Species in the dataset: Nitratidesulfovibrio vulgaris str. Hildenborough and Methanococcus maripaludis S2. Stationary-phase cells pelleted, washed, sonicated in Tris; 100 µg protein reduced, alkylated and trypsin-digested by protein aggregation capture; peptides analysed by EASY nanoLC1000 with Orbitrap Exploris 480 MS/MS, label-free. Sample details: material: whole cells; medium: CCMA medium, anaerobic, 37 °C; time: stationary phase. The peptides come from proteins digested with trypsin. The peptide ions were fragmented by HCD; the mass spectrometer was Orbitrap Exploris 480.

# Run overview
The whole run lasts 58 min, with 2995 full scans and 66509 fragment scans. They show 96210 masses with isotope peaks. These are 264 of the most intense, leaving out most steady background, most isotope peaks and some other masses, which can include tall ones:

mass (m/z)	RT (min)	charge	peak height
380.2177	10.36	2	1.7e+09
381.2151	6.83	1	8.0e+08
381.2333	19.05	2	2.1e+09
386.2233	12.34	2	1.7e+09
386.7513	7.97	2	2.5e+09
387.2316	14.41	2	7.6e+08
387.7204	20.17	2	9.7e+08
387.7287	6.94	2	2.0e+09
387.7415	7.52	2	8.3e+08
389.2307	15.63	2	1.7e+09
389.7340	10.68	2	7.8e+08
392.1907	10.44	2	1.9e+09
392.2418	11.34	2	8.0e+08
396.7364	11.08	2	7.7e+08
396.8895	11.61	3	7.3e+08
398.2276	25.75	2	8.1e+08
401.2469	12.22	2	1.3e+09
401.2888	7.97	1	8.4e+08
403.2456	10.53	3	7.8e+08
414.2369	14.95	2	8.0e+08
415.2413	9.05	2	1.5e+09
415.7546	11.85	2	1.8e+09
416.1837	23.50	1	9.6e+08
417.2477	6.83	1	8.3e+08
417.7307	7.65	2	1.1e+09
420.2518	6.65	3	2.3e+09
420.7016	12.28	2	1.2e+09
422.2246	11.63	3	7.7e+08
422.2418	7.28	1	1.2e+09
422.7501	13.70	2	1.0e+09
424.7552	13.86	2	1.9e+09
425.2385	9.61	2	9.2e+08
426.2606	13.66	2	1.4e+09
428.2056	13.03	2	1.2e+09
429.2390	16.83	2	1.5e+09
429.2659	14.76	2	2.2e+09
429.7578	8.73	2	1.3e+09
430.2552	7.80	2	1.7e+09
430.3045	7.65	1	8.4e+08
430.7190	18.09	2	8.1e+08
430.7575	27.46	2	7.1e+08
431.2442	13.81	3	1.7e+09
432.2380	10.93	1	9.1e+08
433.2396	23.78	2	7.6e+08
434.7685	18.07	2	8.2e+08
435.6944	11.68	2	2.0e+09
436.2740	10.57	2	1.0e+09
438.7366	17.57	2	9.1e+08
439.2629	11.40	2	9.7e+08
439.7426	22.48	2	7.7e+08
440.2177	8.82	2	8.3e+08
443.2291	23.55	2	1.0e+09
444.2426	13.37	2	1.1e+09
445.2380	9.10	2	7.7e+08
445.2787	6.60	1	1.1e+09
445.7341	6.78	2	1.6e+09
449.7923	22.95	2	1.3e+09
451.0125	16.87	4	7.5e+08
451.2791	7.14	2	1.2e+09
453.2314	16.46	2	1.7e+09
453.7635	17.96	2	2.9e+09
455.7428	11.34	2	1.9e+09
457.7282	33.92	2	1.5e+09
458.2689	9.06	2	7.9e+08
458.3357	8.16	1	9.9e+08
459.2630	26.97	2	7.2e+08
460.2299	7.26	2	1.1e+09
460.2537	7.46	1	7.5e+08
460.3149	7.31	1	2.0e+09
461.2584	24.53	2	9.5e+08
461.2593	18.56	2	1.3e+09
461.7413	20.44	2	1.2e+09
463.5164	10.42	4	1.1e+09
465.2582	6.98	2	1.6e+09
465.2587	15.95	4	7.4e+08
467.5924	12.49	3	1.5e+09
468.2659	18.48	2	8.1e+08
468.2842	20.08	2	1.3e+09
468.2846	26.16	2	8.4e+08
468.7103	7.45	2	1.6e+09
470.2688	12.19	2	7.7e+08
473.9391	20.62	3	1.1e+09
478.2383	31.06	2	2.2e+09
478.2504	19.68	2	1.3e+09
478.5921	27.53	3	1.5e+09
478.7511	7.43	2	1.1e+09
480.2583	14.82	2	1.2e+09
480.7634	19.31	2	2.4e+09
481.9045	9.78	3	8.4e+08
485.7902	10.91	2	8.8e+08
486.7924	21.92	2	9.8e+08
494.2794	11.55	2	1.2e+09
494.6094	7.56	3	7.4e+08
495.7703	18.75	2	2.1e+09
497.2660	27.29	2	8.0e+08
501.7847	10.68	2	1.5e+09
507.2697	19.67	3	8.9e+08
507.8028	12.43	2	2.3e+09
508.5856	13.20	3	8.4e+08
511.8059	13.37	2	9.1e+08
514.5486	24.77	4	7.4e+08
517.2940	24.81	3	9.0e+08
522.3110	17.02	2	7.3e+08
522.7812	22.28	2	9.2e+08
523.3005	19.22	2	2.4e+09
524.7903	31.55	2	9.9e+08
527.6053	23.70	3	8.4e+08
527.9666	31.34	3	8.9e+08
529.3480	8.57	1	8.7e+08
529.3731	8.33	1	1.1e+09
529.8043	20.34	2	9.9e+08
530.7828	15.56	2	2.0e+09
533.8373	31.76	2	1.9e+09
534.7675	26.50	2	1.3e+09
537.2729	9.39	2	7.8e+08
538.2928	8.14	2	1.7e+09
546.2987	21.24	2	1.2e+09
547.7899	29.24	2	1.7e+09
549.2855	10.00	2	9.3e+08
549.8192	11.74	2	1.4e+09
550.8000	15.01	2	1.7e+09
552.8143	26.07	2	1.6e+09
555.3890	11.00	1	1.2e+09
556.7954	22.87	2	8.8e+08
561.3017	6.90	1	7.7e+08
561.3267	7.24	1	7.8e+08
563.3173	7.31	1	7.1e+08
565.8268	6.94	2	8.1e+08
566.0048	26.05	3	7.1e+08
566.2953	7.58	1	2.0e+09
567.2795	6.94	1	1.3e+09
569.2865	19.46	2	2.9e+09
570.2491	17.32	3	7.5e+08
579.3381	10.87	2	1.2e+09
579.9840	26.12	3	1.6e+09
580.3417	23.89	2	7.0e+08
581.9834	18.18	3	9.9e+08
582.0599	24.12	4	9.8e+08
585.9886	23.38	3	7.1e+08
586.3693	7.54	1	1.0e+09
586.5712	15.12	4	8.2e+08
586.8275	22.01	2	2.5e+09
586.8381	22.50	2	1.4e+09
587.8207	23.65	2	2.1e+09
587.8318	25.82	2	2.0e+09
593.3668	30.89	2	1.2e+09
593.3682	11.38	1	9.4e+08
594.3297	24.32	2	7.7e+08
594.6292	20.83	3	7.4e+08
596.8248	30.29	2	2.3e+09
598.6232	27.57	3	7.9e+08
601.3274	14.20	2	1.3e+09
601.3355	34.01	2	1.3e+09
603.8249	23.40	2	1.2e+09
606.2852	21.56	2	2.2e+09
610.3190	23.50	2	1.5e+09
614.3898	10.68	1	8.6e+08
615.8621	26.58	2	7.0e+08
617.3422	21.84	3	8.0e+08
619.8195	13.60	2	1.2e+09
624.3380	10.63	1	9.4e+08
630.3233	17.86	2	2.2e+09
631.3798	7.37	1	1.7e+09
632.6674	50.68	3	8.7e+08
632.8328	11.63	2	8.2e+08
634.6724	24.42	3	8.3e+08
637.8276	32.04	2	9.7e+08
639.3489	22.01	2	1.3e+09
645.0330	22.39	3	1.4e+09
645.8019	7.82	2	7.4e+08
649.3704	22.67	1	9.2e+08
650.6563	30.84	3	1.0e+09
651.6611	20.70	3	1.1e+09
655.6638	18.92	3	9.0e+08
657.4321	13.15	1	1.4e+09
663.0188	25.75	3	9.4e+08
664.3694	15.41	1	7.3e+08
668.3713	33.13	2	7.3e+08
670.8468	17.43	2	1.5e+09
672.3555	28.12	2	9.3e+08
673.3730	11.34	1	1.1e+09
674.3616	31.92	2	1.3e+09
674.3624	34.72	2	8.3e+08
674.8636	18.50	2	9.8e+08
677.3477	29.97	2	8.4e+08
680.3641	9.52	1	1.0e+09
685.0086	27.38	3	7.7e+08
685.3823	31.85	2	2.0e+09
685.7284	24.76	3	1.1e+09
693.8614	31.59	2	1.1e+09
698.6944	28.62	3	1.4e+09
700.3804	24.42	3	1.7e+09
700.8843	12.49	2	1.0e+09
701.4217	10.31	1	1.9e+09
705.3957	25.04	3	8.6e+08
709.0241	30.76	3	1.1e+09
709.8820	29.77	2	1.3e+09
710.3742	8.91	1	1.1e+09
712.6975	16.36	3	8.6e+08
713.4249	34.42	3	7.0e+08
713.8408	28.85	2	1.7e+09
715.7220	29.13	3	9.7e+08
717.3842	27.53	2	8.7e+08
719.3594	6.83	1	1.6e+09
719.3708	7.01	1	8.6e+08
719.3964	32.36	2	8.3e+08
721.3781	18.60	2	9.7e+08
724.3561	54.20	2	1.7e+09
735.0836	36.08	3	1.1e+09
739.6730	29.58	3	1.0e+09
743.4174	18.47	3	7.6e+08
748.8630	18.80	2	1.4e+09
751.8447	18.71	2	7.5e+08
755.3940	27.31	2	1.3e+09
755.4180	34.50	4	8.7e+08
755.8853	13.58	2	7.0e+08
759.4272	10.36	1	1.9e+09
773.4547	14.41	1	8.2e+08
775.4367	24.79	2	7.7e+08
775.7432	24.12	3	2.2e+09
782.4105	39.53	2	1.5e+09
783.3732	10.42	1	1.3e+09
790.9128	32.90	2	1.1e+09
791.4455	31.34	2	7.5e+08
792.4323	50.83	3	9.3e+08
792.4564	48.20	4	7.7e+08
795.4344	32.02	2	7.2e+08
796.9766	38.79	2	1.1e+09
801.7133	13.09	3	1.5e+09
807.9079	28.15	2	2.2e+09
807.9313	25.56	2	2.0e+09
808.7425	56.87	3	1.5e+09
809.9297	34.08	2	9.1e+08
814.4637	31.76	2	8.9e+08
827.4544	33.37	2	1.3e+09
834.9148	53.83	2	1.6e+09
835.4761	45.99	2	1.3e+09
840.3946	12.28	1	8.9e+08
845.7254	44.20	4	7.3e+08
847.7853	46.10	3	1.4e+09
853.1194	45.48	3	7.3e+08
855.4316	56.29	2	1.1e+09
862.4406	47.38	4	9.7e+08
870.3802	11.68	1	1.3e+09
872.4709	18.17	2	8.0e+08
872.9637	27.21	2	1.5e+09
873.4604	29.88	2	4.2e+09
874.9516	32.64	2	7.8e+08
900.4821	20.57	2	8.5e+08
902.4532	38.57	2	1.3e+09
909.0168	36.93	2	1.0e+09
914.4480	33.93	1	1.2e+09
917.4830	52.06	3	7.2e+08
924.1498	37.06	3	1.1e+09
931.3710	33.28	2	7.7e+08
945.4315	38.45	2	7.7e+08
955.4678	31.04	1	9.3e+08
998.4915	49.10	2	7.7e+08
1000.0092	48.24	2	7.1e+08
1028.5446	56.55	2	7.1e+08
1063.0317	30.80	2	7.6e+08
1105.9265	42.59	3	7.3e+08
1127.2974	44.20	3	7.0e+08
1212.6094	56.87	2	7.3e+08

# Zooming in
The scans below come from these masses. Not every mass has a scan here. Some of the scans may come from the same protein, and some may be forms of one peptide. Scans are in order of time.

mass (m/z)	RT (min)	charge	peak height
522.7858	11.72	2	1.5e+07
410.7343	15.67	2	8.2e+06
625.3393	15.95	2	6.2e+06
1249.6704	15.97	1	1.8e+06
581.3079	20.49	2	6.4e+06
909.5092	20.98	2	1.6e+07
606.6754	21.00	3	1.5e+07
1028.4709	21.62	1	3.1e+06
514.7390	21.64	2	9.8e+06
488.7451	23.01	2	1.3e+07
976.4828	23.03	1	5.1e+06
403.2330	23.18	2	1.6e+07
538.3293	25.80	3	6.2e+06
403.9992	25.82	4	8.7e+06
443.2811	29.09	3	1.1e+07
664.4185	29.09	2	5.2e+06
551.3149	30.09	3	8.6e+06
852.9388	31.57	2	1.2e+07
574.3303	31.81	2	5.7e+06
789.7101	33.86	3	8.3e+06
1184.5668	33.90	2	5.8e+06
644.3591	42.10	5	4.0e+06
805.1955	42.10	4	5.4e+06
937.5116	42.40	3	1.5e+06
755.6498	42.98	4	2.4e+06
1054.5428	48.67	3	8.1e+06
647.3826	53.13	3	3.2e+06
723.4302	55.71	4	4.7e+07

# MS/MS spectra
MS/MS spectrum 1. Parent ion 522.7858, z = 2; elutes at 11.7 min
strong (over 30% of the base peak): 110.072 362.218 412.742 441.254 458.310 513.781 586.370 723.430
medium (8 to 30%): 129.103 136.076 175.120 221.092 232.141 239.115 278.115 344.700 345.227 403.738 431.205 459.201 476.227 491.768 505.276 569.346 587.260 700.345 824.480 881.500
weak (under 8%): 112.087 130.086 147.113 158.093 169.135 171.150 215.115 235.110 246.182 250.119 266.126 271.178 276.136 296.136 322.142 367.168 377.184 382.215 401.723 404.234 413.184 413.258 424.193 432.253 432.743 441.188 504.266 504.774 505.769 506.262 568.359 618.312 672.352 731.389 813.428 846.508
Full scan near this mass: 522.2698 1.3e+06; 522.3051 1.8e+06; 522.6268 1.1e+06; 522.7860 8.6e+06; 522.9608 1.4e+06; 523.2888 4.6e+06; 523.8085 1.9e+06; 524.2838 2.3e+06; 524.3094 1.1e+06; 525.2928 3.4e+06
Peptide: YGTHQIIGR
Est. probability: 0.99
Labelled peaks: {"H immonium": 110.072, "R-NH3 immonium": 112.087, "Y immonium": 136.076, "y_1-NH3": 158.093, "y_1": 175.120, "y_2-NH3": 215.115, "b_2": 221.092, "y_2": 232.141, "int TH": 239.115, "int HQ": 266.126, "int GTH": 296.136, "b_3": 322.142, "y_3": 345.227, "y_6 2+": 362.218, "y_7-H2O 2+": 403.738, "y_7 2+": 412.742, "int GTHQ": 424.193, "a_4": 431.205, "y_8-NH3 2+": 432.743, "b_4-H2O": 441.188, "y_8 2+": 441.254, "y_4": 458.310, "b_4": 459.201, "prec-H2O 2+": 513.781, "y_5-NH3": 569.346, "y_5": 586.370, "b_5": 587.260, "a_6": 672.352, "b_6": 700.345, "y_6": 723.430, "b_7": 813.428, "y_7": 824.480, "y_8": 881.500}

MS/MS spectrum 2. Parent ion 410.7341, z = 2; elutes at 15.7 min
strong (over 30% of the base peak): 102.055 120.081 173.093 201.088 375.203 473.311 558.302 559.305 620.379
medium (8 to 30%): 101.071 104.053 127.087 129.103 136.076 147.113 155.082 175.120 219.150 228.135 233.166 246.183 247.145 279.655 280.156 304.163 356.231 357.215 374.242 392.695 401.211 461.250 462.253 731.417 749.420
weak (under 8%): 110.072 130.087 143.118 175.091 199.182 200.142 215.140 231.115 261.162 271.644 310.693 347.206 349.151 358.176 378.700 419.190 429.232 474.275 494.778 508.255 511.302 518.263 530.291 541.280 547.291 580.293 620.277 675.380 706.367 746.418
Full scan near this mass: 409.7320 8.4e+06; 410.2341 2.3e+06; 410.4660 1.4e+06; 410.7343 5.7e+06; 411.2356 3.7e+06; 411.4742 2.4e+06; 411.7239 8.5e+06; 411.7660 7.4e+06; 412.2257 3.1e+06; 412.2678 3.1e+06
Peptide: AEFVQVK
Est. probability: 0.99
Labelled peaks: {"Q immonium": 101.071, "E immonium": 102.055, "F immonium": 120.081, "y_1-H2O": 129.103, "y_1-NH3": 130.087, "y_1": 147.113, "a_2": 173.093, "int VQ-CO": 200.142, "b_2": 201.088, "int FV-CO": 219.150, "int VQ": 228.135, "y_2": 246.183, "int FV": 247.145, "y_5 2+": 310.693, "y_3-H2O": 356.231, "y_3-NH3": 357.215, "y_3": 374.242, "int FVQ": 375.203, "y_4": 473.311, "int FVQV": 474.275, "y_5": 620.379, "y_6-H2O": 731.417, "y_6": 749.420}

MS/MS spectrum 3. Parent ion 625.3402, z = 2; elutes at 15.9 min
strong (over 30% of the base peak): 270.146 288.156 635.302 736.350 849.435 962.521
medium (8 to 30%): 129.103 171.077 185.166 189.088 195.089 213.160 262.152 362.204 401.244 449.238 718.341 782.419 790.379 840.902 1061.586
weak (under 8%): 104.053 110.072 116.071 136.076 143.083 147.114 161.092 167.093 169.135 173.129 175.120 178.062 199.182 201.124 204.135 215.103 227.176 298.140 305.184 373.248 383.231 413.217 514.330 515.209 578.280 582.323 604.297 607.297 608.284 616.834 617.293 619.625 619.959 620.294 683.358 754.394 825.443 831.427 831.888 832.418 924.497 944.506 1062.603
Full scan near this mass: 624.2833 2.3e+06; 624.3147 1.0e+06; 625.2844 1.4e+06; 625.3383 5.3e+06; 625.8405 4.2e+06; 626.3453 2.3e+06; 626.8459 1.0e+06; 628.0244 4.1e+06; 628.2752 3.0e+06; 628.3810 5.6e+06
Peptide: STVLITGESGTGK
Est. probability: 0.99
Labelled peaks: {"y_1-H2O": 129.103, "y_1": 147.114, "a_2": 161.092, "b_2-H2O": 171.077, "int TV-CO": 173.129, "int VL-CO": 185.166, "b_2": 189.088, "int LI-CO": 199.182, "int TV": 201.124, "y_2": 204.135, "int VL": 213.160, "int LI": 227.176, "b_3-H2O": 270.146, "b_3": 288.156, "y_3": 305.184, "y_4": 362.204, "a_4": 373.248, "b_4-H2O": 383.231, "b_4": 401.244, "y_5": 449.238, "b_5": 514.330, "y_6": 578.280, "y_7-H2O": 617.293, "y_7": 635.302, "y_8-H2O": 718.341, "y_8": 736.350, "y_9-H2O": 831.427, "y_9": 849.435, "y_10-H2O": 944.506, "y_10": 962.521, "y_11": 1061.586}

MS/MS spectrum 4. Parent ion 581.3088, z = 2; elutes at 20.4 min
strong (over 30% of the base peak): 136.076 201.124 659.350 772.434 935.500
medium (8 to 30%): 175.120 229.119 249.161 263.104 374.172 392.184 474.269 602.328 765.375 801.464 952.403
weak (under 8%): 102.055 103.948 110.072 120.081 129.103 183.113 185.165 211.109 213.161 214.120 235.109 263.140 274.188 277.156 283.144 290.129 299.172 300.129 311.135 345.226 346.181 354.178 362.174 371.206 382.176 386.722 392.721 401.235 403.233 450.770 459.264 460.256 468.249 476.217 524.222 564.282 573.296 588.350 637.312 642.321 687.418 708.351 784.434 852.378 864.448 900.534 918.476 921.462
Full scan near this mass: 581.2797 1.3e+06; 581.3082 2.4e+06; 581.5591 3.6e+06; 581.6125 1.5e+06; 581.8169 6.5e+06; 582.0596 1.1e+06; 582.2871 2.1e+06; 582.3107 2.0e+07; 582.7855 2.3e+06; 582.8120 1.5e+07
Peptide: no peptide assigned

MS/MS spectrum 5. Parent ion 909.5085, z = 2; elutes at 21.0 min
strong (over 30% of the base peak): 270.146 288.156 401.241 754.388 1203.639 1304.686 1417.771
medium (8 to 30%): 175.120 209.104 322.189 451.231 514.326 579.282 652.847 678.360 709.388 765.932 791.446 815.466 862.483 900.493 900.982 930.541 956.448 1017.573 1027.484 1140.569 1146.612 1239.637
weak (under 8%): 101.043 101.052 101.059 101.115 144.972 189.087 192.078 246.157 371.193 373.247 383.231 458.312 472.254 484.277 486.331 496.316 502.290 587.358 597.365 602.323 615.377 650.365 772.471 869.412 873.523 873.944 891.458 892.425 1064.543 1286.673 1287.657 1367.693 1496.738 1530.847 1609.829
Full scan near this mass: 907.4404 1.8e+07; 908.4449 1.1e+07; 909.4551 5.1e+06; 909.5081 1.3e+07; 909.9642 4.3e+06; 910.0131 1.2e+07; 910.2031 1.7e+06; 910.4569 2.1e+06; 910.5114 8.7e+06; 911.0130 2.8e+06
Compared with scan 3, the neutral mass is about 568.34 Da heavier. Shared peaks include scan 3's b_2, b_3, b_4 and b_5. Moved by the same mass: that scan's y_2 to 772.471 (y_7 here), y_3 to 873.523 (y_8 here), y_4 to 930.541 (y_9 here), y_5 to 1017.573 (y_10 here), y_6 to 1146.612 (y_11 here).
Peptide: STVLITGESGTGKELVAR
Est. probability: 0.99
Labelled peaks: {"y_1": 175.120, "b_2": 189.087, "y_2": 246.157, "b_3-H2O": 270.146, "b_3": 288.156, "a_4": 373.247, "b_4-H2O": 383.231, "b_4": 401.241, "y_4": 458.312, "a_5": 486.331, "b_5-H2O": 496.316, "b_5": 514.326, "y_5": 587.358, "b_6-H2O": 597.365, "y_12 2+": 602.323, "b_6": 615.377, "y_13 2+": 652.847, "y_14 2+": 709.388, "y_15 2+": 765.932, "y_7": 772.471, "y_16 2+": 815.466, "y_8": 873.523, "prec-H2O 2+": 900.493, "y_9": 930.541, "y_10": 1017.573, "y_11": 1146.612, "y_12": 1203.639, "y_13-H2O": 1286.673, "y_13-NH3": 1287.657, "y_13": 1304.686, "y_14": 1417.771, "y_15": 1530.847}
Likely co-fragmented peptide: AHLEQVLASDPANPEAR, charge 2, m/z 909.46; its peaks: b_2 209.104, b_3 322.189, b_4 451.231, y_4 472.254, b_6 678.360, y_7 754.388, b_7 791.446, b_8 862.483, y_8 869.412, y_9 956.448, y_10 1027.484, b_10 1064.543, y_11 1140.569, y_12 1239.637, y_13 1367.693, y_14 1496.738, y_15 1609.829

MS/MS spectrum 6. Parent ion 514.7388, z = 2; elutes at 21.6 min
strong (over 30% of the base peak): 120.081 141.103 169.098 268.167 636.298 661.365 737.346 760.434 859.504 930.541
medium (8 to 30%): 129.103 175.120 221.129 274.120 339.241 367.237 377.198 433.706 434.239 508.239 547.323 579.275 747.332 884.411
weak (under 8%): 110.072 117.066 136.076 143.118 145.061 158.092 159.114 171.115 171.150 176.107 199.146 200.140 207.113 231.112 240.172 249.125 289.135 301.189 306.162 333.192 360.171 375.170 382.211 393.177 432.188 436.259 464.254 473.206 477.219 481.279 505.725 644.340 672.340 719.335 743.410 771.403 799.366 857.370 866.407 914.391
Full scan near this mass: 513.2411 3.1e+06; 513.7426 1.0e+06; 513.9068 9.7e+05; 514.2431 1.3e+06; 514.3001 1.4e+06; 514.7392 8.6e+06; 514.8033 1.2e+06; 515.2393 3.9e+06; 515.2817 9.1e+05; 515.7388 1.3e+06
Peptide: GSFTGAMAMR
Est. probability: 0.99
Labelled peaks: {"a_2": 117.066, "F immonium": 120.081, "b_2": 145.061, "y_1-NH3": 158.092, "y_1": 175.120, "b_3-H2O": 274.120, "y_2-NH3": 289.135, "y_2": 306.162, "y_3-NH3": 360.171, "b_4-H2O": 375.170, "y_3": 377.198, "b_4": 393.177, "b_5-H2O": 432.188, "y_8-H2O 2+": 433.706, "y_9-H2O 2+": 477.219, "y_4": 508.239, "y_5": 579.275, "y_6": 636.298, "y_7-H2O": 719.335, "y_7": 737.346, "y_8-H2O": 866.407, "y_8": 884.411}

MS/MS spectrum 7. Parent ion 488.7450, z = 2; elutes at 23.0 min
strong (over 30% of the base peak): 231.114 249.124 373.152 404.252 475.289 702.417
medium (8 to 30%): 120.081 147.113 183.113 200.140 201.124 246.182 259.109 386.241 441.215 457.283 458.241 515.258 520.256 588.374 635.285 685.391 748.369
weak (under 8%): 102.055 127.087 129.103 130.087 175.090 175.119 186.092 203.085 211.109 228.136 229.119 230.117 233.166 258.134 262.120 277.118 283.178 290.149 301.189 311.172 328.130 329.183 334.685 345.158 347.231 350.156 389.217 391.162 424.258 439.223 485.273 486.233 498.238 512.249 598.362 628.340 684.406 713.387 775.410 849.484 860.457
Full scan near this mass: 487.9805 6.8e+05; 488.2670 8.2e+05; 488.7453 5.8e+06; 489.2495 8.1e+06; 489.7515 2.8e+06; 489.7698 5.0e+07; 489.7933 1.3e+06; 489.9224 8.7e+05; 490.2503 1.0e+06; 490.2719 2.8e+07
Peptide: EVLDMVDR
Est. probability: 0.90
Labelled peaks: {"a_1": 102.055, "y_1": 175.119, "a_2": 201.124, "b_2-H2O": 211.109, "b_2": 229.119, "y_2": 290.149, "y_3": 389.217, "b_4-H2O": 439.223, "y_4": 520.256, "y_5": 635.285, "y_6": 748.369}

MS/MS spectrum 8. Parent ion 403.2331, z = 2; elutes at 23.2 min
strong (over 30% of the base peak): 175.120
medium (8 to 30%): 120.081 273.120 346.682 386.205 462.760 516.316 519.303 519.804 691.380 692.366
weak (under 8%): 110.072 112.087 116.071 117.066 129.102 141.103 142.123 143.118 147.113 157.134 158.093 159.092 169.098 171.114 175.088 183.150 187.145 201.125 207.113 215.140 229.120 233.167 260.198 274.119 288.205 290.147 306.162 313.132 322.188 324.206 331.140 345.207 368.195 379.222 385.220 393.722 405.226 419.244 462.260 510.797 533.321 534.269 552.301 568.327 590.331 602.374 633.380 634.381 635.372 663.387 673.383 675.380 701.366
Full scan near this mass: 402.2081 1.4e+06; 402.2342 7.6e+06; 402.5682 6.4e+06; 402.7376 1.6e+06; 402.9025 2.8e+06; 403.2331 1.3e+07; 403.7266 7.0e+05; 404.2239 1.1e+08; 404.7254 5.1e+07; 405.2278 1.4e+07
Peptide: AAFDIIR
Est. probability: 0.40
Labelled peaks: {"R-NH3 immonium": 112.087, "F immonium": 120.081, "y_1-NH3": 158.093, "y_1": 175.120, "y_2": 288.205, "b_3": 290.147, "y_4": 516.316, "y_5": 663.387}

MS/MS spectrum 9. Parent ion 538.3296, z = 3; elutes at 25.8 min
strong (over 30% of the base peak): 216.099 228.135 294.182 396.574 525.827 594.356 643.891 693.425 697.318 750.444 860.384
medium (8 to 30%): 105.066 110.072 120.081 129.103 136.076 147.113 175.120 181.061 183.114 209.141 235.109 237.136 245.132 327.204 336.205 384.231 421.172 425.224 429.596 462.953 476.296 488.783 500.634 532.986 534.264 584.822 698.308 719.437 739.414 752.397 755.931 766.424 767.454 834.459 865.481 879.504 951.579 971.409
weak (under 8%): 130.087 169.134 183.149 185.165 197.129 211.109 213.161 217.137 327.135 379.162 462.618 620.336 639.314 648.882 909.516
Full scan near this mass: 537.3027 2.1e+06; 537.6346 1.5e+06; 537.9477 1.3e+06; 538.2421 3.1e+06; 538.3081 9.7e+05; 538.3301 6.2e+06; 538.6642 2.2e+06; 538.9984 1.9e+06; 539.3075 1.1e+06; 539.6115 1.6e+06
Peptide: LNVVHVALPPLRER
Est. probability: 0.99
Labelled peaks: {"H immonium": 110.072, "y_1": 175.120, "int VH-CO": 209.141, "b_2-NH3": 211.109, "b_2": 228.135, "int VH": 237.136, "b_3": 327.204, "int VVH": 336.205, "y_6 2+": 384.231, "y_11 3+": 429.596, "y_12 3+": 462.618, "y_12 3+ M+1": 462.953, "y_8 2+": 476.296, "y_13 3+": 500.634, "y_9 2+": 525.827, "y_10 2+": 594.356, "y_11 2+": 643.891, "y_12 2+": 693.425, "y_13 2+": 750.444, "y_6": 767.454, "y_8": 951.579}

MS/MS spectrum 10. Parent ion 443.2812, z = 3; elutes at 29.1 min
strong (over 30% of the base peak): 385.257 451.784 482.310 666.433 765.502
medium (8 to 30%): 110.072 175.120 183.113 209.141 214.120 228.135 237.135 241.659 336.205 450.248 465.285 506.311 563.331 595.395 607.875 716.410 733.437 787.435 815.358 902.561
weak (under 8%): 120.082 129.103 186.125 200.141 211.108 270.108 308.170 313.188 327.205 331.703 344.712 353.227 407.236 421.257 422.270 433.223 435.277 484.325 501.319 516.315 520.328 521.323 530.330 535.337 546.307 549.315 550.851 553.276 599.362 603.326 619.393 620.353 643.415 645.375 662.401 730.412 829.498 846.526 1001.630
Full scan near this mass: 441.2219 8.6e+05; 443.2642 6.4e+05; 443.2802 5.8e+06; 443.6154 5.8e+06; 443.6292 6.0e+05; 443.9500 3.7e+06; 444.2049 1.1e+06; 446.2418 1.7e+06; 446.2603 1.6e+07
Against scan 9, this peptide measures about 285.15 Da lighter. Recurring here: scan 9's b_2, b_3 and y_1. Shifted by that mass, divided by the ion's charge: scan 9's y_6 to 482.310 (y_4 here), y_6 2+ to 241.659 (y_4 2+ here), y_8 to 666.433 (y_6 here), y_10 2+ to 451.784 (y_8 2+ here), y_11 2+ to 501.319 (y_9 2+ here).
Peptide: LNVVHVALPPLR
Est. probability: 0.99
Labelled peaks: {"H immonium": 110.072, "y_1": 175.120, "int NV-CO": 186.125, "a_2": 200.141, "int VH-CO": 209.141, "b_2-NH3": 211.108, "int NV": 214.120, "b_2": 228.135, "int VH": 237.135, "y_4 2+": 241.659, "int HVA": 308.170, "int NVV": 313.188, "b_3": 327.205, "b_6 2+": 331.703, "int VVH": 336.205, "y_3": 385.257, "int HVAL": 421.257, "int NVVH": 450.248, "y_8 2+": 451.784, "y_4-NH3": 465.285, "y_4": 482.310, "y_9 2+": 501.319, "a_5": 535.337, "b_5-NH3": 546.307, "y_10 2+": 550.851, "b_5": 563.331, "y_5": 595.395, "y_11-NH3 2+": 599.362, "y_11 2+": 607.875, "b_6-NH3": 645.375, "b_6": 662.401, "y_6": 666.433, "b_7-NH3": 716.410, "b_7": 733.437, "y_7": 765.502, "b_8-NH3": 829.498, "b_8": 846.526, "y_8": 902.561, "y_9": 1001.630}

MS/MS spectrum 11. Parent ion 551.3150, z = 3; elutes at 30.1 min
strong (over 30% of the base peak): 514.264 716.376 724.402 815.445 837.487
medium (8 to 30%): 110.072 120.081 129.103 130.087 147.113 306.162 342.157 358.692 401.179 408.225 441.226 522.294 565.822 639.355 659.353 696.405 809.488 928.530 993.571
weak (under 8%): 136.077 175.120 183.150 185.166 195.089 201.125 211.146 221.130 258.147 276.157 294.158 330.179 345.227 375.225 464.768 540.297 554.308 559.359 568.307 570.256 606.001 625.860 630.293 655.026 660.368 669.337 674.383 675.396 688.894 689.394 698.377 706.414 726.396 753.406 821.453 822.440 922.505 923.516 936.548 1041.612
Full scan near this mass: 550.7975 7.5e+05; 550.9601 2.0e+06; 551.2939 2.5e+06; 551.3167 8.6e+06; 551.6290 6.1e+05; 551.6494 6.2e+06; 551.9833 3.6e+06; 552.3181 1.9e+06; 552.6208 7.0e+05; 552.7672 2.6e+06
Peptide: REDIPLLVGHFVEK
Est. probability: 0.99
Labelled peaks: {"H immonium": 110.072, "F immonium": 120.081, "y_1-H2O": 129.103, "y_1-NH3": 130.087, "y_1": 147.113, "int IP-CO": 183.150, "int GH": 195.089, "int IP": 211.146, "y_2-H2O": 258.147, "y_2": 276.157, "int VGH": 294.158, "b_5 2+": 306.162, "y_5 2+": 330.179, "int GHF": 342.157, "y_6 2+": 358.692, "y_3": 375.225, "b_3": 401.179, "y_7 2+": 408.225, "int VGHF": 441.226, "y_8 2+": 464.768, "b_4": 514.264, "y_4": 522.294, "b_10 2+": 565.822, "b_11 2+": 639.355, "y_5": 659.353, "b_12 2+": 688.894, "b_12 2+ M+1": 689.394, "a_6": 696.405, "y_6": 716.376, "b_6": 724.402, "b_13 2+": 753.406, "a_7": 809.488, "y_7": 815.445, "b_7": 837.487, "y_8": 928.530, "b_8": 936.548, "b_9": 993.571, "y_9": 1041.612}

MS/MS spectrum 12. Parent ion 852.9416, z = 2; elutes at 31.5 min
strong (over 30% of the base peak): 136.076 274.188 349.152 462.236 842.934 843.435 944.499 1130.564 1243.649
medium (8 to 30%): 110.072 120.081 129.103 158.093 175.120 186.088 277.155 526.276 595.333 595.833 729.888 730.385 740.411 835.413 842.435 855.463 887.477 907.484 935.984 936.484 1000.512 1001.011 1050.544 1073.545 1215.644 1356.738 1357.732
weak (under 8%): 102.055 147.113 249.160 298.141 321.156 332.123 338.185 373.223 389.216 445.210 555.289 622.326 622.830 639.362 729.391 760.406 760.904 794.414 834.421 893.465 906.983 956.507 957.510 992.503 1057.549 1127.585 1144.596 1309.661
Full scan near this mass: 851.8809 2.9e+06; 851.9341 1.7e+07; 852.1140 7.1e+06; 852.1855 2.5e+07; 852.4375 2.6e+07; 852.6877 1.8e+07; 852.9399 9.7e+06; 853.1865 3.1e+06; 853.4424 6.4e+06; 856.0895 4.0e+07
Peptide: NAYLLGEGFTIHDVR
Est. probability: 0.99
Labelled peaks: {"E immonium": 102.055, "H immonium": 110.072, "F immonium": 120.081, "Y immonium": 136.076, "a_2": 158.093, "y_1": 175.120, "b_2": 186.088, "int YL-CO": 249.160, "y_2": 274.188, "int YL": 277.155, "a_3": 321.156, "b_3-NH3": 332.123, "b_3": 349.152, "y_3": 389.216, "b_4-NH3": 445.210, "b_4": 462.236, "y_4": 526.276, "y_11 2+": 622.326, "y_11 2+ M+1": 622.830, "y_5": 639.362, "y_6": 740.411, "y_13 2+": 760.406, "y_13 2+ M+1": 760.904, "y_7": 887.477, "y_8": 944.499, "y_9": 1073.545, "y_10": 1130.564, "y_11": 1243.649, "y_12": 1356.738, "y_12 M+1": 1357.732}

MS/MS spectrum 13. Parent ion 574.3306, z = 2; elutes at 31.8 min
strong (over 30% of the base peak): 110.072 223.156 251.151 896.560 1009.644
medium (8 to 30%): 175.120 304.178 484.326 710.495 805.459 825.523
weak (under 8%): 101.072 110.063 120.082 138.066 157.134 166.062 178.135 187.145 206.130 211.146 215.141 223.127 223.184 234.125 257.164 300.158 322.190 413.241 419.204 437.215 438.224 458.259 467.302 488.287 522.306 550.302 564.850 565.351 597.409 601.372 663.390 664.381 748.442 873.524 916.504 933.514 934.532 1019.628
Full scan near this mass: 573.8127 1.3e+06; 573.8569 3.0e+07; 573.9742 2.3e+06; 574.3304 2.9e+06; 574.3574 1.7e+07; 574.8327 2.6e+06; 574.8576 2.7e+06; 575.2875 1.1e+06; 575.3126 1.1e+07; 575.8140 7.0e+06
Peptide: TLQGFIALER
Est. probability: 0.90
Labelled peaks: {"Q immonium": 101.072, "F immonium": 120.082, "y_1": 175.120, "a_2": 187.145, "b_2": 215.141, "y_8-H2O 2+": 458.259, "y_4": 488.287, "y_5": 601.372, "y_6": 748.442, "y_7": 805.459, "y_8-NH3": 916.504, "y_8": 933.514}
Likely co-fragmented peptide: HLADLLPLVR, charge 2, m/z 573.86; its peaks: b_2 251.151, b_3 322.190, b_4 437.215, y_4 484.326, b_5 550.302, y_5 597.409, b_6 663.390, y_6 710.495, y_7 825.523, b_8 873.524, y_8 896.560, y_9 1009.644

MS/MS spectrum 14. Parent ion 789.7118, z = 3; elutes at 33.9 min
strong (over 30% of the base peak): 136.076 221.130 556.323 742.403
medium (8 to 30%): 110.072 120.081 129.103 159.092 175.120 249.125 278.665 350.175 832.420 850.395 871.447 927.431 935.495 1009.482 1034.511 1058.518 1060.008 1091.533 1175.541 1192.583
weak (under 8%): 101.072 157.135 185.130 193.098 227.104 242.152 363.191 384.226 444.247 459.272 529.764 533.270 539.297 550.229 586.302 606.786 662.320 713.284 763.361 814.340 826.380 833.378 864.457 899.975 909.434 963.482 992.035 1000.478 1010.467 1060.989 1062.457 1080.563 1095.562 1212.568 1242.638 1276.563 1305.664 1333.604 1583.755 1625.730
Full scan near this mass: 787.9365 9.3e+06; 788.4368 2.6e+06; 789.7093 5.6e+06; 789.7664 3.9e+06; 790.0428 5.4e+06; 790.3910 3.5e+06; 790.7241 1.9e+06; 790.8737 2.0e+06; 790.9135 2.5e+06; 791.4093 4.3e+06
Peptide: TFTPEAHDYLTGYEWPGNIR
Est. probability: 0.99
Labelled peaks: {"H immonium": 110.072, "F immonium": 120.081, "Y immonium": 136.076, "W immonium": 159.092, "y_1": 175.120, "a_2": 221.130, "int PE": 227.104, "b_2": 249.125, "y_5 2+": 278.665, "b_3": 350.175, "y_6-NH3 2+": 363.191, "y_4": 459.272, "y_5-NH3": 539.297, "int PEAHD": 550.229, "y_5": 556.323, "y_6": 742.403, "y_7": 871.447, "y_17-H2O 2+": 1000.478, "y_17 2+": 1009.482, "y_8": 1034.511, "y_18 2+": 1060.008, "b_9": 1062.457, "y_9": 1091.533, "b_10": 1175.541, "y_10": 1192.583, "y_11": 1305.664, "b_12": 1333.604, "y_13": 1583.755, "b_14": 1625.730}

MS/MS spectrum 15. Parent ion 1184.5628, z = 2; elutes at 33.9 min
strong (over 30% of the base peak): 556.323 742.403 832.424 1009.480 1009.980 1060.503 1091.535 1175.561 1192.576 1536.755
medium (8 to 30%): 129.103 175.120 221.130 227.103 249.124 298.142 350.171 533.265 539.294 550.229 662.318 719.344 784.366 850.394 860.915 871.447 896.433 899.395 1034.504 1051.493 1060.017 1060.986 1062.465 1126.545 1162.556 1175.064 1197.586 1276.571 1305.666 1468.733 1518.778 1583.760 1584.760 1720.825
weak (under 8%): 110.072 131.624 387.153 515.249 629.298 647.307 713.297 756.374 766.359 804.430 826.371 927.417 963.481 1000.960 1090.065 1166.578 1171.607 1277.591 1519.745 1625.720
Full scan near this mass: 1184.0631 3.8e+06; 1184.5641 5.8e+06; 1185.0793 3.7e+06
Peptide: TFTPEAHDYLTGYEWPGNIR via the M+1 peak
Est. probability: 0.99
Labelled peaks: {"H immonium": 110.072, "y_1": 175.120, "a_2": 221.130, "int PE": 227.103, "b_2": 249.124, "int PEA": 298.142, "b_3": 350.171, "y_5-NH3": 539.294, "int PEAHD": 550.229, "y_5": 556.323, "b_6-H2O": 629.298, "b_6": 647.307, "int PEAHDY": 713.297, "y_6": 742.403, "a_7": 756.374, "b_7-H2O": 766.359, "b_7": 784.366, "y_14 2+": 860.915, "y_7": 871.447, "y_15 2+": 896.433, "b_8": 899.395, "y_17-NH3 2+": 1000.960, "y_17 2+": 1009.480, "y_17 2+ M+1": 1009.980, "y_8": 1034.504, "y_18-NH3 2+": 1051.493, "b_9": 1062.465, "y_9": 1091.535, "prec-H2O 2+": 1175.064, "prec-NH3 2+": 1175.561, "y_10": 1192.576, "y_11": 1305.666, "y_12": 1468.733, "y_13": 1583.760, "y_13 M+1": 1584.760, "b_14": 1625.720, "y_14": 1720.825}

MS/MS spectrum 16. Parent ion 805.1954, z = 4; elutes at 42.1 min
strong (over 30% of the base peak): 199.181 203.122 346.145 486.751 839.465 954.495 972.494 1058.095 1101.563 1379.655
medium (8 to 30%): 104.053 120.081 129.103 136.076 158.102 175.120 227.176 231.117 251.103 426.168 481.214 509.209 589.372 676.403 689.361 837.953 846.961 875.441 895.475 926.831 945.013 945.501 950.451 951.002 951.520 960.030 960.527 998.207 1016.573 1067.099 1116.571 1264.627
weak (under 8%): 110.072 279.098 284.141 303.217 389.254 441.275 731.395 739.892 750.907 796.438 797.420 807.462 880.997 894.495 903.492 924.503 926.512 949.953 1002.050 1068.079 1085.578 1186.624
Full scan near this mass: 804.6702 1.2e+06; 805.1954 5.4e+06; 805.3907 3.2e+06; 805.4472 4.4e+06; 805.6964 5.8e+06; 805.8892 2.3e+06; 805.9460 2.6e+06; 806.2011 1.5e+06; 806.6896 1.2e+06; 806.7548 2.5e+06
Peptide: LLVDPELERGHLQLFSALTIPWGEAEKR
Est. probability: 0.99
Labelled peaks: {"H immonium": 110.072, "F immonium": 120.081, "y_1": 175.120, "a_2": 199.181, "b_2": 227.176, "int PW": 284.141, "y_2": 303.217, "b_4": 441.275, "y_8 2+": 486.751, "y_6": 689.361, "b_13 2+": 750.907, "b_14 2+": 807.462, "y_7": 875.441, "b_15 2+": 880.997, "b_16 2+": 924.503, "y_24 3+": 926.512, "b_17-NH3 2+": 951.520, "y_8-H2O": 954.495, "b_17 2+": 960.030, "b_17 2+ M+1": 960.527, "y_8": 972.494, "b_18 2+": 1016.573, "b_19-H2O 2+": 1058.095, "b_19 2+": 1067.099, "y_19-H2O 2+": 1068.079, "y_9": 1085.578, "y_10": 1186.624}
Likely co-fragmented peptide: MVDYFDYSSLLTR, charge 2, m/z 805.39; its peaks: b_2 231.117, b_3 346.145, y_3 389.254, b_4 509.209, y_5 589.372, y_6 676.403, y_7 839.465, y_9 1101.563, y_10 1264.627, y_11 1379.655

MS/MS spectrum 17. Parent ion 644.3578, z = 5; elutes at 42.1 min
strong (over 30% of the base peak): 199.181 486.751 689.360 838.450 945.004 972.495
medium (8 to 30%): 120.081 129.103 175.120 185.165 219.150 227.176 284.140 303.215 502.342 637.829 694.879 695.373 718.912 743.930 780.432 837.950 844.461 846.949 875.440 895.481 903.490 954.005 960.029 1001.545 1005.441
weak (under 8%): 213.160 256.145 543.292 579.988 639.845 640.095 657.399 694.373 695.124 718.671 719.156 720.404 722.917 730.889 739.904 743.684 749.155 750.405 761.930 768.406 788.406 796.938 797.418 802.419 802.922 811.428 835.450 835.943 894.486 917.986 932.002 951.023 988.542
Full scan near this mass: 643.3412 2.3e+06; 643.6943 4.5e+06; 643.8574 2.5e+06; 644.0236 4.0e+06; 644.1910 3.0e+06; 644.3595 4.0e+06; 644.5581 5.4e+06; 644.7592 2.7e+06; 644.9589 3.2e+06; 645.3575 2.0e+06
The same neutral mass as scan 16, at another charge and at about the same time. Shared peaks include scan 16's b_2, b_17 2+, y_1, y_2, y_6, y_7, y_8 and y_8 2+.
Peptide: LLVDPELERGHLQLFSALTIPWGEAEKR
Est. probability: 0.90
Labelled peaks: {"F immonium": 120.081, "y_1": 175.120, "int LV-CO": 185.165, "a_2": 199.181, "int LV": 213.160, "b_2": 227.176, "int PW-CO": 256.145, "int PW": 284.140, "y_2": 303.215, "y_8 2+": 486.751, "y_9 2+": 543.292, "y_6": 689.360, "y_14 2+": 802.922, "y_7": 875.440, "b_17-H2O 2+": 951.023, "b_17 2+": 960.029, "y_8": 972.495}

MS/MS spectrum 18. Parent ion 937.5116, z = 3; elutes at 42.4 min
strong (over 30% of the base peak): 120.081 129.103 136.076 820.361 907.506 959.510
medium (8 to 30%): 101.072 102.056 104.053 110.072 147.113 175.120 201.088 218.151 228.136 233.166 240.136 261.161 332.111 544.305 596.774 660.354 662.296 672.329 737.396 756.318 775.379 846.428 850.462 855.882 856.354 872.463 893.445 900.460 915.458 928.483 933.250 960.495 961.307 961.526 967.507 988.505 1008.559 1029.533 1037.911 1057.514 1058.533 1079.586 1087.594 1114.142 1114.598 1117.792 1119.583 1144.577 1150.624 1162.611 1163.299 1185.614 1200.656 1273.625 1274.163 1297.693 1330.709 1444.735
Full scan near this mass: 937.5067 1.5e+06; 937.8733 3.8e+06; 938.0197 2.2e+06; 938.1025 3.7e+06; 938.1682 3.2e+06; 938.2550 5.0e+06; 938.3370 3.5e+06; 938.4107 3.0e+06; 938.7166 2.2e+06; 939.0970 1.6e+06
Peptide: none found
Several fragments fit a peptide of similar m/z: SDEVFFAATGISGGTFLR, charge 2, m/z 937.97; its peaks: y_1 175.120, b_3 332.111, y_7 737.396, y_9 907.506, y_11 1079.586, y_12 1150.624, y_13 1297.693

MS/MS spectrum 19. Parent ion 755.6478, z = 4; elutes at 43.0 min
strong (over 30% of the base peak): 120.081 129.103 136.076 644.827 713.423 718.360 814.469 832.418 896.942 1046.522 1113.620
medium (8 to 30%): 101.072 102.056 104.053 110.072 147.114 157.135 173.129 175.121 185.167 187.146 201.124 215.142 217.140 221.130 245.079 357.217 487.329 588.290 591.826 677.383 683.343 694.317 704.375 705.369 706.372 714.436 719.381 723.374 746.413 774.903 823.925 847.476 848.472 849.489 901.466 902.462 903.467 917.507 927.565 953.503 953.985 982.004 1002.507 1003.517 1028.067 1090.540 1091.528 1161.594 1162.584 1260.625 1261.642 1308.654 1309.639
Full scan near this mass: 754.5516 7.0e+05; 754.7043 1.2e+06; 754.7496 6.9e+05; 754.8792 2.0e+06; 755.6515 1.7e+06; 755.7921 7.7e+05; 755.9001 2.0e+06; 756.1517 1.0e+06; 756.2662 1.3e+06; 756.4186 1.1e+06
Peptide: RGRFEQADGGTLFLDEIGELTPELQVK via the M+1 peak
Est. probability: 0.99
Labelled peaks: {"Q immonium": 101.072, "E immonium": 102.056, "F immonium": 120.081, "y_1-H2O": 129.103, "y_1": 147.114, "int TL-CO": 187.146, "int TL": 215.142, "int DE": 245.079, "y_6 2+": 357.217, "y_4": 487.329, "b_11 2+": 588.290, "b_12 2+": 644.827, "y_6": 713.423, "b_13 2+": 718.360, "b_14 2+": 774.903, "y_7": 814.469, "b_15 2+": 832.418, "b_16 2+": 896.942, "y_8": 927.565, "b_17 2+": 953.503, "b_18 2+": 982.004, "b_19 2+": 1046.522, "y_10": 1113.620}

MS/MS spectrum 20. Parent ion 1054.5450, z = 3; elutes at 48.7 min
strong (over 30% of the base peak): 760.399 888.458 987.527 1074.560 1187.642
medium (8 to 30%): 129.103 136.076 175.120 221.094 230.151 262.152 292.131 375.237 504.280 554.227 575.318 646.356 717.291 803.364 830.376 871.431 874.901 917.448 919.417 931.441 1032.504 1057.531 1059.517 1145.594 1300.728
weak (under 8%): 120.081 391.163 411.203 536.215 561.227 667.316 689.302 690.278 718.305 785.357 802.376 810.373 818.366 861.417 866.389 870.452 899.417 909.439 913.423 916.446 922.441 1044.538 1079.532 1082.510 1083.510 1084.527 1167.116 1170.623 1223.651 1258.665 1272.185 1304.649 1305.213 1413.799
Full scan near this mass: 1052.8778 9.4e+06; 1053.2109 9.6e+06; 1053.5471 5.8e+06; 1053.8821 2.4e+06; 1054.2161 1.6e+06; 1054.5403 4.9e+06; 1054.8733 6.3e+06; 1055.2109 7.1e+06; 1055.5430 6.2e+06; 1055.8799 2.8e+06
Peptide: YGAFDYITKPFSNDELLLSVQNAAELSR
Est. probability: 0.90
Labelled peaks: {"F immonium": 120.081, "Y immonium": 136.076, "y_1": 175.120, "b_2": 221.094, "int TK": 230.151, "y_2": 262.152, "b_3": 292.131, "y_3": 375.237, "int GAFD": 391.163, "y_4": 504.280, "b_5-H2O": 536.215, "b_5": 554.227, "y_5": 575.318, "y_6": 646.356, "int PFSNDE": 690.278, "b_6": 717.291, "y_7": 760.399, "a_7": 802.376, "b_14 2+": 810.373, "b_7": 830.376, "b_15-NH3 2+": 866.389, "y_8-H2O": 870.452, "y_8-NH3": 871.431, "b_15 2+": 874.901, "y_8": 888.458, "b_16-H2O 2+": 922.441, "b_16 2+": 931.441, "y_9": 987.527, "y_10-NH3": 1057.531, "b_9": 1059.517, "y_10": 1074.560, "b_19-NH3 2+": 1079.532, "y_11-NH3": 1170.623, "y_11": 1187.642, "y_12": 1300.728}

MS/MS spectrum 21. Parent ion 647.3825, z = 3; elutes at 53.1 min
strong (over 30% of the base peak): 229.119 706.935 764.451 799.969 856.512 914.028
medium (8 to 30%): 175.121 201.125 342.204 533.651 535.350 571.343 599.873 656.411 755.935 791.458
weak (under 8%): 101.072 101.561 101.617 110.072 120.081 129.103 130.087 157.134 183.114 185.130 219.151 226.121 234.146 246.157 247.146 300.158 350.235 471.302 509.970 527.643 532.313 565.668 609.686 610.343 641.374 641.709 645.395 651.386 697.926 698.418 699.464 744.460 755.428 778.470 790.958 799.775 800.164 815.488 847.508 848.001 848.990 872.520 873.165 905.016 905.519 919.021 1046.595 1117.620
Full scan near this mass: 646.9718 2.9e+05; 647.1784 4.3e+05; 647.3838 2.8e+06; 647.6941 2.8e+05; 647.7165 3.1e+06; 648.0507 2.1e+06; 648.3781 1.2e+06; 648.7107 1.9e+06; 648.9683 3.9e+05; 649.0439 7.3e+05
Peptide: LDLADTLEKIEAALIRR
Est. probability: 0.99
Labelled peaks: {"int LA-CO": 157.134, "y_1": 175.121, "int LA": 185.130, "a_2": 201.125, "b_2": 229.119, "int DLA": 300.158, "b_3": 342.204, "y_6 2+": 350.235, "y_8 2+": 471.302, "y_14 3+": 533.651, "y_9 2+": 535.350, "y_15 3+": 571.343, "y_10 2+": 599.873, "y_16 3+": 609.686, "prec-H2O 3+": 641.374, "prec-NH3 3+": 641.709, "y_11 2+": 656.411, "y_12-H2O 2+": 697.926, "y_12-NH3 2+": 698.418, "y_6": 699.464, "y_12 2+": 706.935, "y_13-NH3 2+": 755.935, "y_13 2+": 764.451, "y_14-H2O 2+": 790.958, "y_14-NH3 2+": 791.458, "y_14 2+": 799.969, "y_15-H2O 2+": 847.508, "y_15-NH3 2+": 848.001, "y_15 2+": 856.512, "y_16-H2O 2+": 905.016, "y_16-NH3 2+": 905.519, "y_16 2+": 914.028}
Likely co-fragmented peptide: VFPGALLQASSGAVLQAVSK, charge 3, m/z 648.37; its peaks: y_2 234.146, b_2 247.146, y_5 532.313, y_6 645.395, y_9 872.520, y_11 1046.595, y_12 1117.620

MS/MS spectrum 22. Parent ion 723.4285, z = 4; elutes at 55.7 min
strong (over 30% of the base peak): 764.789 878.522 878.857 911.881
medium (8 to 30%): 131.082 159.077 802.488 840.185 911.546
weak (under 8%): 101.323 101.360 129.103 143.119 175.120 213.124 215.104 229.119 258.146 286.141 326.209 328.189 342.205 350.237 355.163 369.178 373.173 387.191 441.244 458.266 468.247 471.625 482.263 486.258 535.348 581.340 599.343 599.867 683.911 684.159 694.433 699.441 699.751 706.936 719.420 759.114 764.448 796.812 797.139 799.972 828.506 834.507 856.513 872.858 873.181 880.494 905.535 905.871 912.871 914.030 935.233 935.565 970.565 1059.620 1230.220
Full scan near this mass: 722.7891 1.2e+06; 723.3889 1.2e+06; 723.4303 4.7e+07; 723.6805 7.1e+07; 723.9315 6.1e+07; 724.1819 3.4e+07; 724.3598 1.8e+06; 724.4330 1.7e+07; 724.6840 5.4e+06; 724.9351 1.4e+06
Compared with scan 21, the neutral mass is about 950.56 Da heavier. Shared peaks include scan 21's y_6 2+, y_9 2+, y_10 2+, y_12 2+, y_13 2+, y_14 2+, y_15 2+ and y_16 2+.
Peptide: SAVDLLPVRLDLADTLEKIEAALIRR
Est. probability: 0.99
Labelled peaks: {"a_2": 131.082, "b_2": 159.077, "y_1": 175.120, "int VD": 215.104, "int DL": 229.119, "b_3": 258.146, "int AVD": 286.141, "int VDL": 328.189, "int DLL": 342.205, "y_6 2+": 350.237, "b_4-H2O": 355.163, "b_4": 373.173, "a_5": 458.266, "b_5-H2O": 468.247, "y_12 3+": 471.625, "b_5": 486.258, "y_9 2+": 535.348, "b_6-H2O": 581.340, "b_6": 599.343, "y_10 2+": 599.867, "y_24 4+": 683.911, "y_24 4+ M+1": 684.159, "y_12 2+": 706.936, "y_13 2+": 764.448, "y_20 3+": 764.789, "y_14 2+": 799.972, "y_21 3+": 802.488, "y_7": 828.506, "y_22 3+": 840.185, "y_15 2+": 856.513, "y_23 3+": 878.522, "y_23 3+ M+1": 878.857, "y_24 3+": 911.546, "y_24 3+ M+1": 911.881, "y_16 2+": 914.030, "y_25 3+": 935.233, "y_25 3+ M+1": 935.565, "y_17 2+": 970.565}

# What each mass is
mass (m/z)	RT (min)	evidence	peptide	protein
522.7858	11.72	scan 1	YGTHQIIGR	Sigma-54 dependent transcriptional regulator/response regulator (Q725H6)
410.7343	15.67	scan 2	AEFVQVK	Sigma-54 dependent transcriptional regulator/response regulator (Q725H6)
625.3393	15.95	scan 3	STVLITGESGTGK	Sigma-54 dependent transcriptional regulator/response regulator (Q725H6)
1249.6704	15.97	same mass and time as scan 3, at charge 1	STVLITGESGTGK	Sigma-54 dependent transcriptional regulator/response regulator (Q725H6)
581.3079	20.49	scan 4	not assigned	-
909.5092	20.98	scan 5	STVLITGESGTGKELVAR	Sigma-54 dependent transcriptional regulator/response regulator (Q725H6)
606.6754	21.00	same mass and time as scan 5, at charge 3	STVLITGESGTGKELVAR	Sigma-54 dependent transcriptional regulator/response regulator (Q725H6)
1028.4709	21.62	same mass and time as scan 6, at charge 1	GSFTGAMAMR	Sigma-54 dependent transcriptional regulator/response regulator (Q725H6)
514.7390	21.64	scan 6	GSFTGAMAMR	Sigma-54 dependent transcriptional regulator/response regulator (Q725H6)
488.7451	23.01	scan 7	EVLDMVDR	Sigma-54 dependent transcriptional regulator/response regulator (Q725H6)
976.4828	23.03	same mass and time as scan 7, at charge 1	EVLDMVDR	Sigma-54 dependent transcriptional regulator/response regulator (Q725H6)
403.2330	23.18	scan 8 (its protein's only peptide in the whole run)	AAFDIIR (only a guess)	DNA-binding transcriptional ArsR family regulator (A0A7J9P8P4), if the peptide is right (rests on one peptide)
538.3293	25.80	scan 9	LNVVHVALPPLRER	Sigma-54 dependent transcriptional regulator/response regulator (Q725H6)
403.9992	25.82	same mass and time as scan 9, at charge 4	LNVVHVALPPLRER	Sigma-54 dependent transcriptional regulator/response regulator (Q725H6)
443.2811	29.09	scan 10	LNVVHVALPPLR	Sigma-54 dependent transcriptional regulator/response regulator (Q725H6)
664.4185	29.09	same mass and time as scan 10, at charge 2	LNVVHVALPPLR	Sigma-54 dependent transcriptional regulator/response regulator (Q725H6)
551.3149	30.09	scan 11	REDIPLLVGHFVEK	Sigma-54 dependent transcriptional regulator/response regulator (Q725H6)
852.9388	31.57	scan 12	NAYLLGEGFTIHDVR	Tetratricopeptide TPR_2 repeat protein (Q729Y6)
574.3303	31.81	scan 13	TLQGFIALER	Tetratricopeptide TPR_2 repeat protein (Q729Y6)
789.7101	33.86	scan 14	TFTPEAHDYLTGYEWPGNIR	Sigma-54 dependent transcriptional regulator/response regulator (Q725H6)
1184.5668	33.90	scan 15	TFTPEAHDYLTGYEWPGNIR via the M+1 peak	Sigma-54 dependent transcriptional regulator/response regulator (Q725H6)
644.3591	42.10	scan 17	LLVDPELERGHLQLFSALTIPWGEAEKR	Tetratricopeptide TPR_2 repeat protein (Q729Y6)
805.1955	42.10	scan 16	LLVDPELERGHLQLFSALTIPWGEAEKR	Tetratricopeptide TPR_2 repeat protein (Q729Y6)
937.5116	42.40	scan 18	not assigned	-
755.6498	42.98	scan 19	RGRFEQADGGTLFLDEIGELTPELQVK via the M+1 peak	Sigma-54 dependent transcriptional regulator/response regulator (Q725H6)
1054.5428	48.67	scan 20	YGAFDYITKPFSNDELLLSVQNAAELSR	Sigma-54 dependent transcriptional regulator/response regulator (Q725H6)
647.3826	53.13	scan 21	LDLADTLEKIEAALIRR	Sigma-54 dependent transcriptional regulator/response regulator (Q725H6)
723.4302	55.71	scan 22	SAVDLLPVRLDLADTLEKIEAALIRR	Sigma-54 dependent transcriptional regulator/response regulator (Q725H6)

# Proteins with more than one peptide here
- Scans 1, 2, 3, 5, 6, 7, 9, 10, 11, 14, 15, 19, 20, 21 and 22: 14 peptides of Sigma-54 dependent transcriptional regulator/response regulator (DVU_3220, Q725H6, Nitratidesulfovibrio vulgaris). These scans cover residues 97-124, 140-148, 154-161, 167-184, 220-256, 306-333, 344-363, 399-424 and 429-435 of its 459 residues.
- Scans 12, 13, 16 and 17: 3 peptides of Tetratricopeptide TPR_2 repeat protein (DVU_2211, Q729Y6, Nitratidesulfovibrio vulgaris). These scans cover residues 288-302, 489-498 and 593-620 of its 872 residues.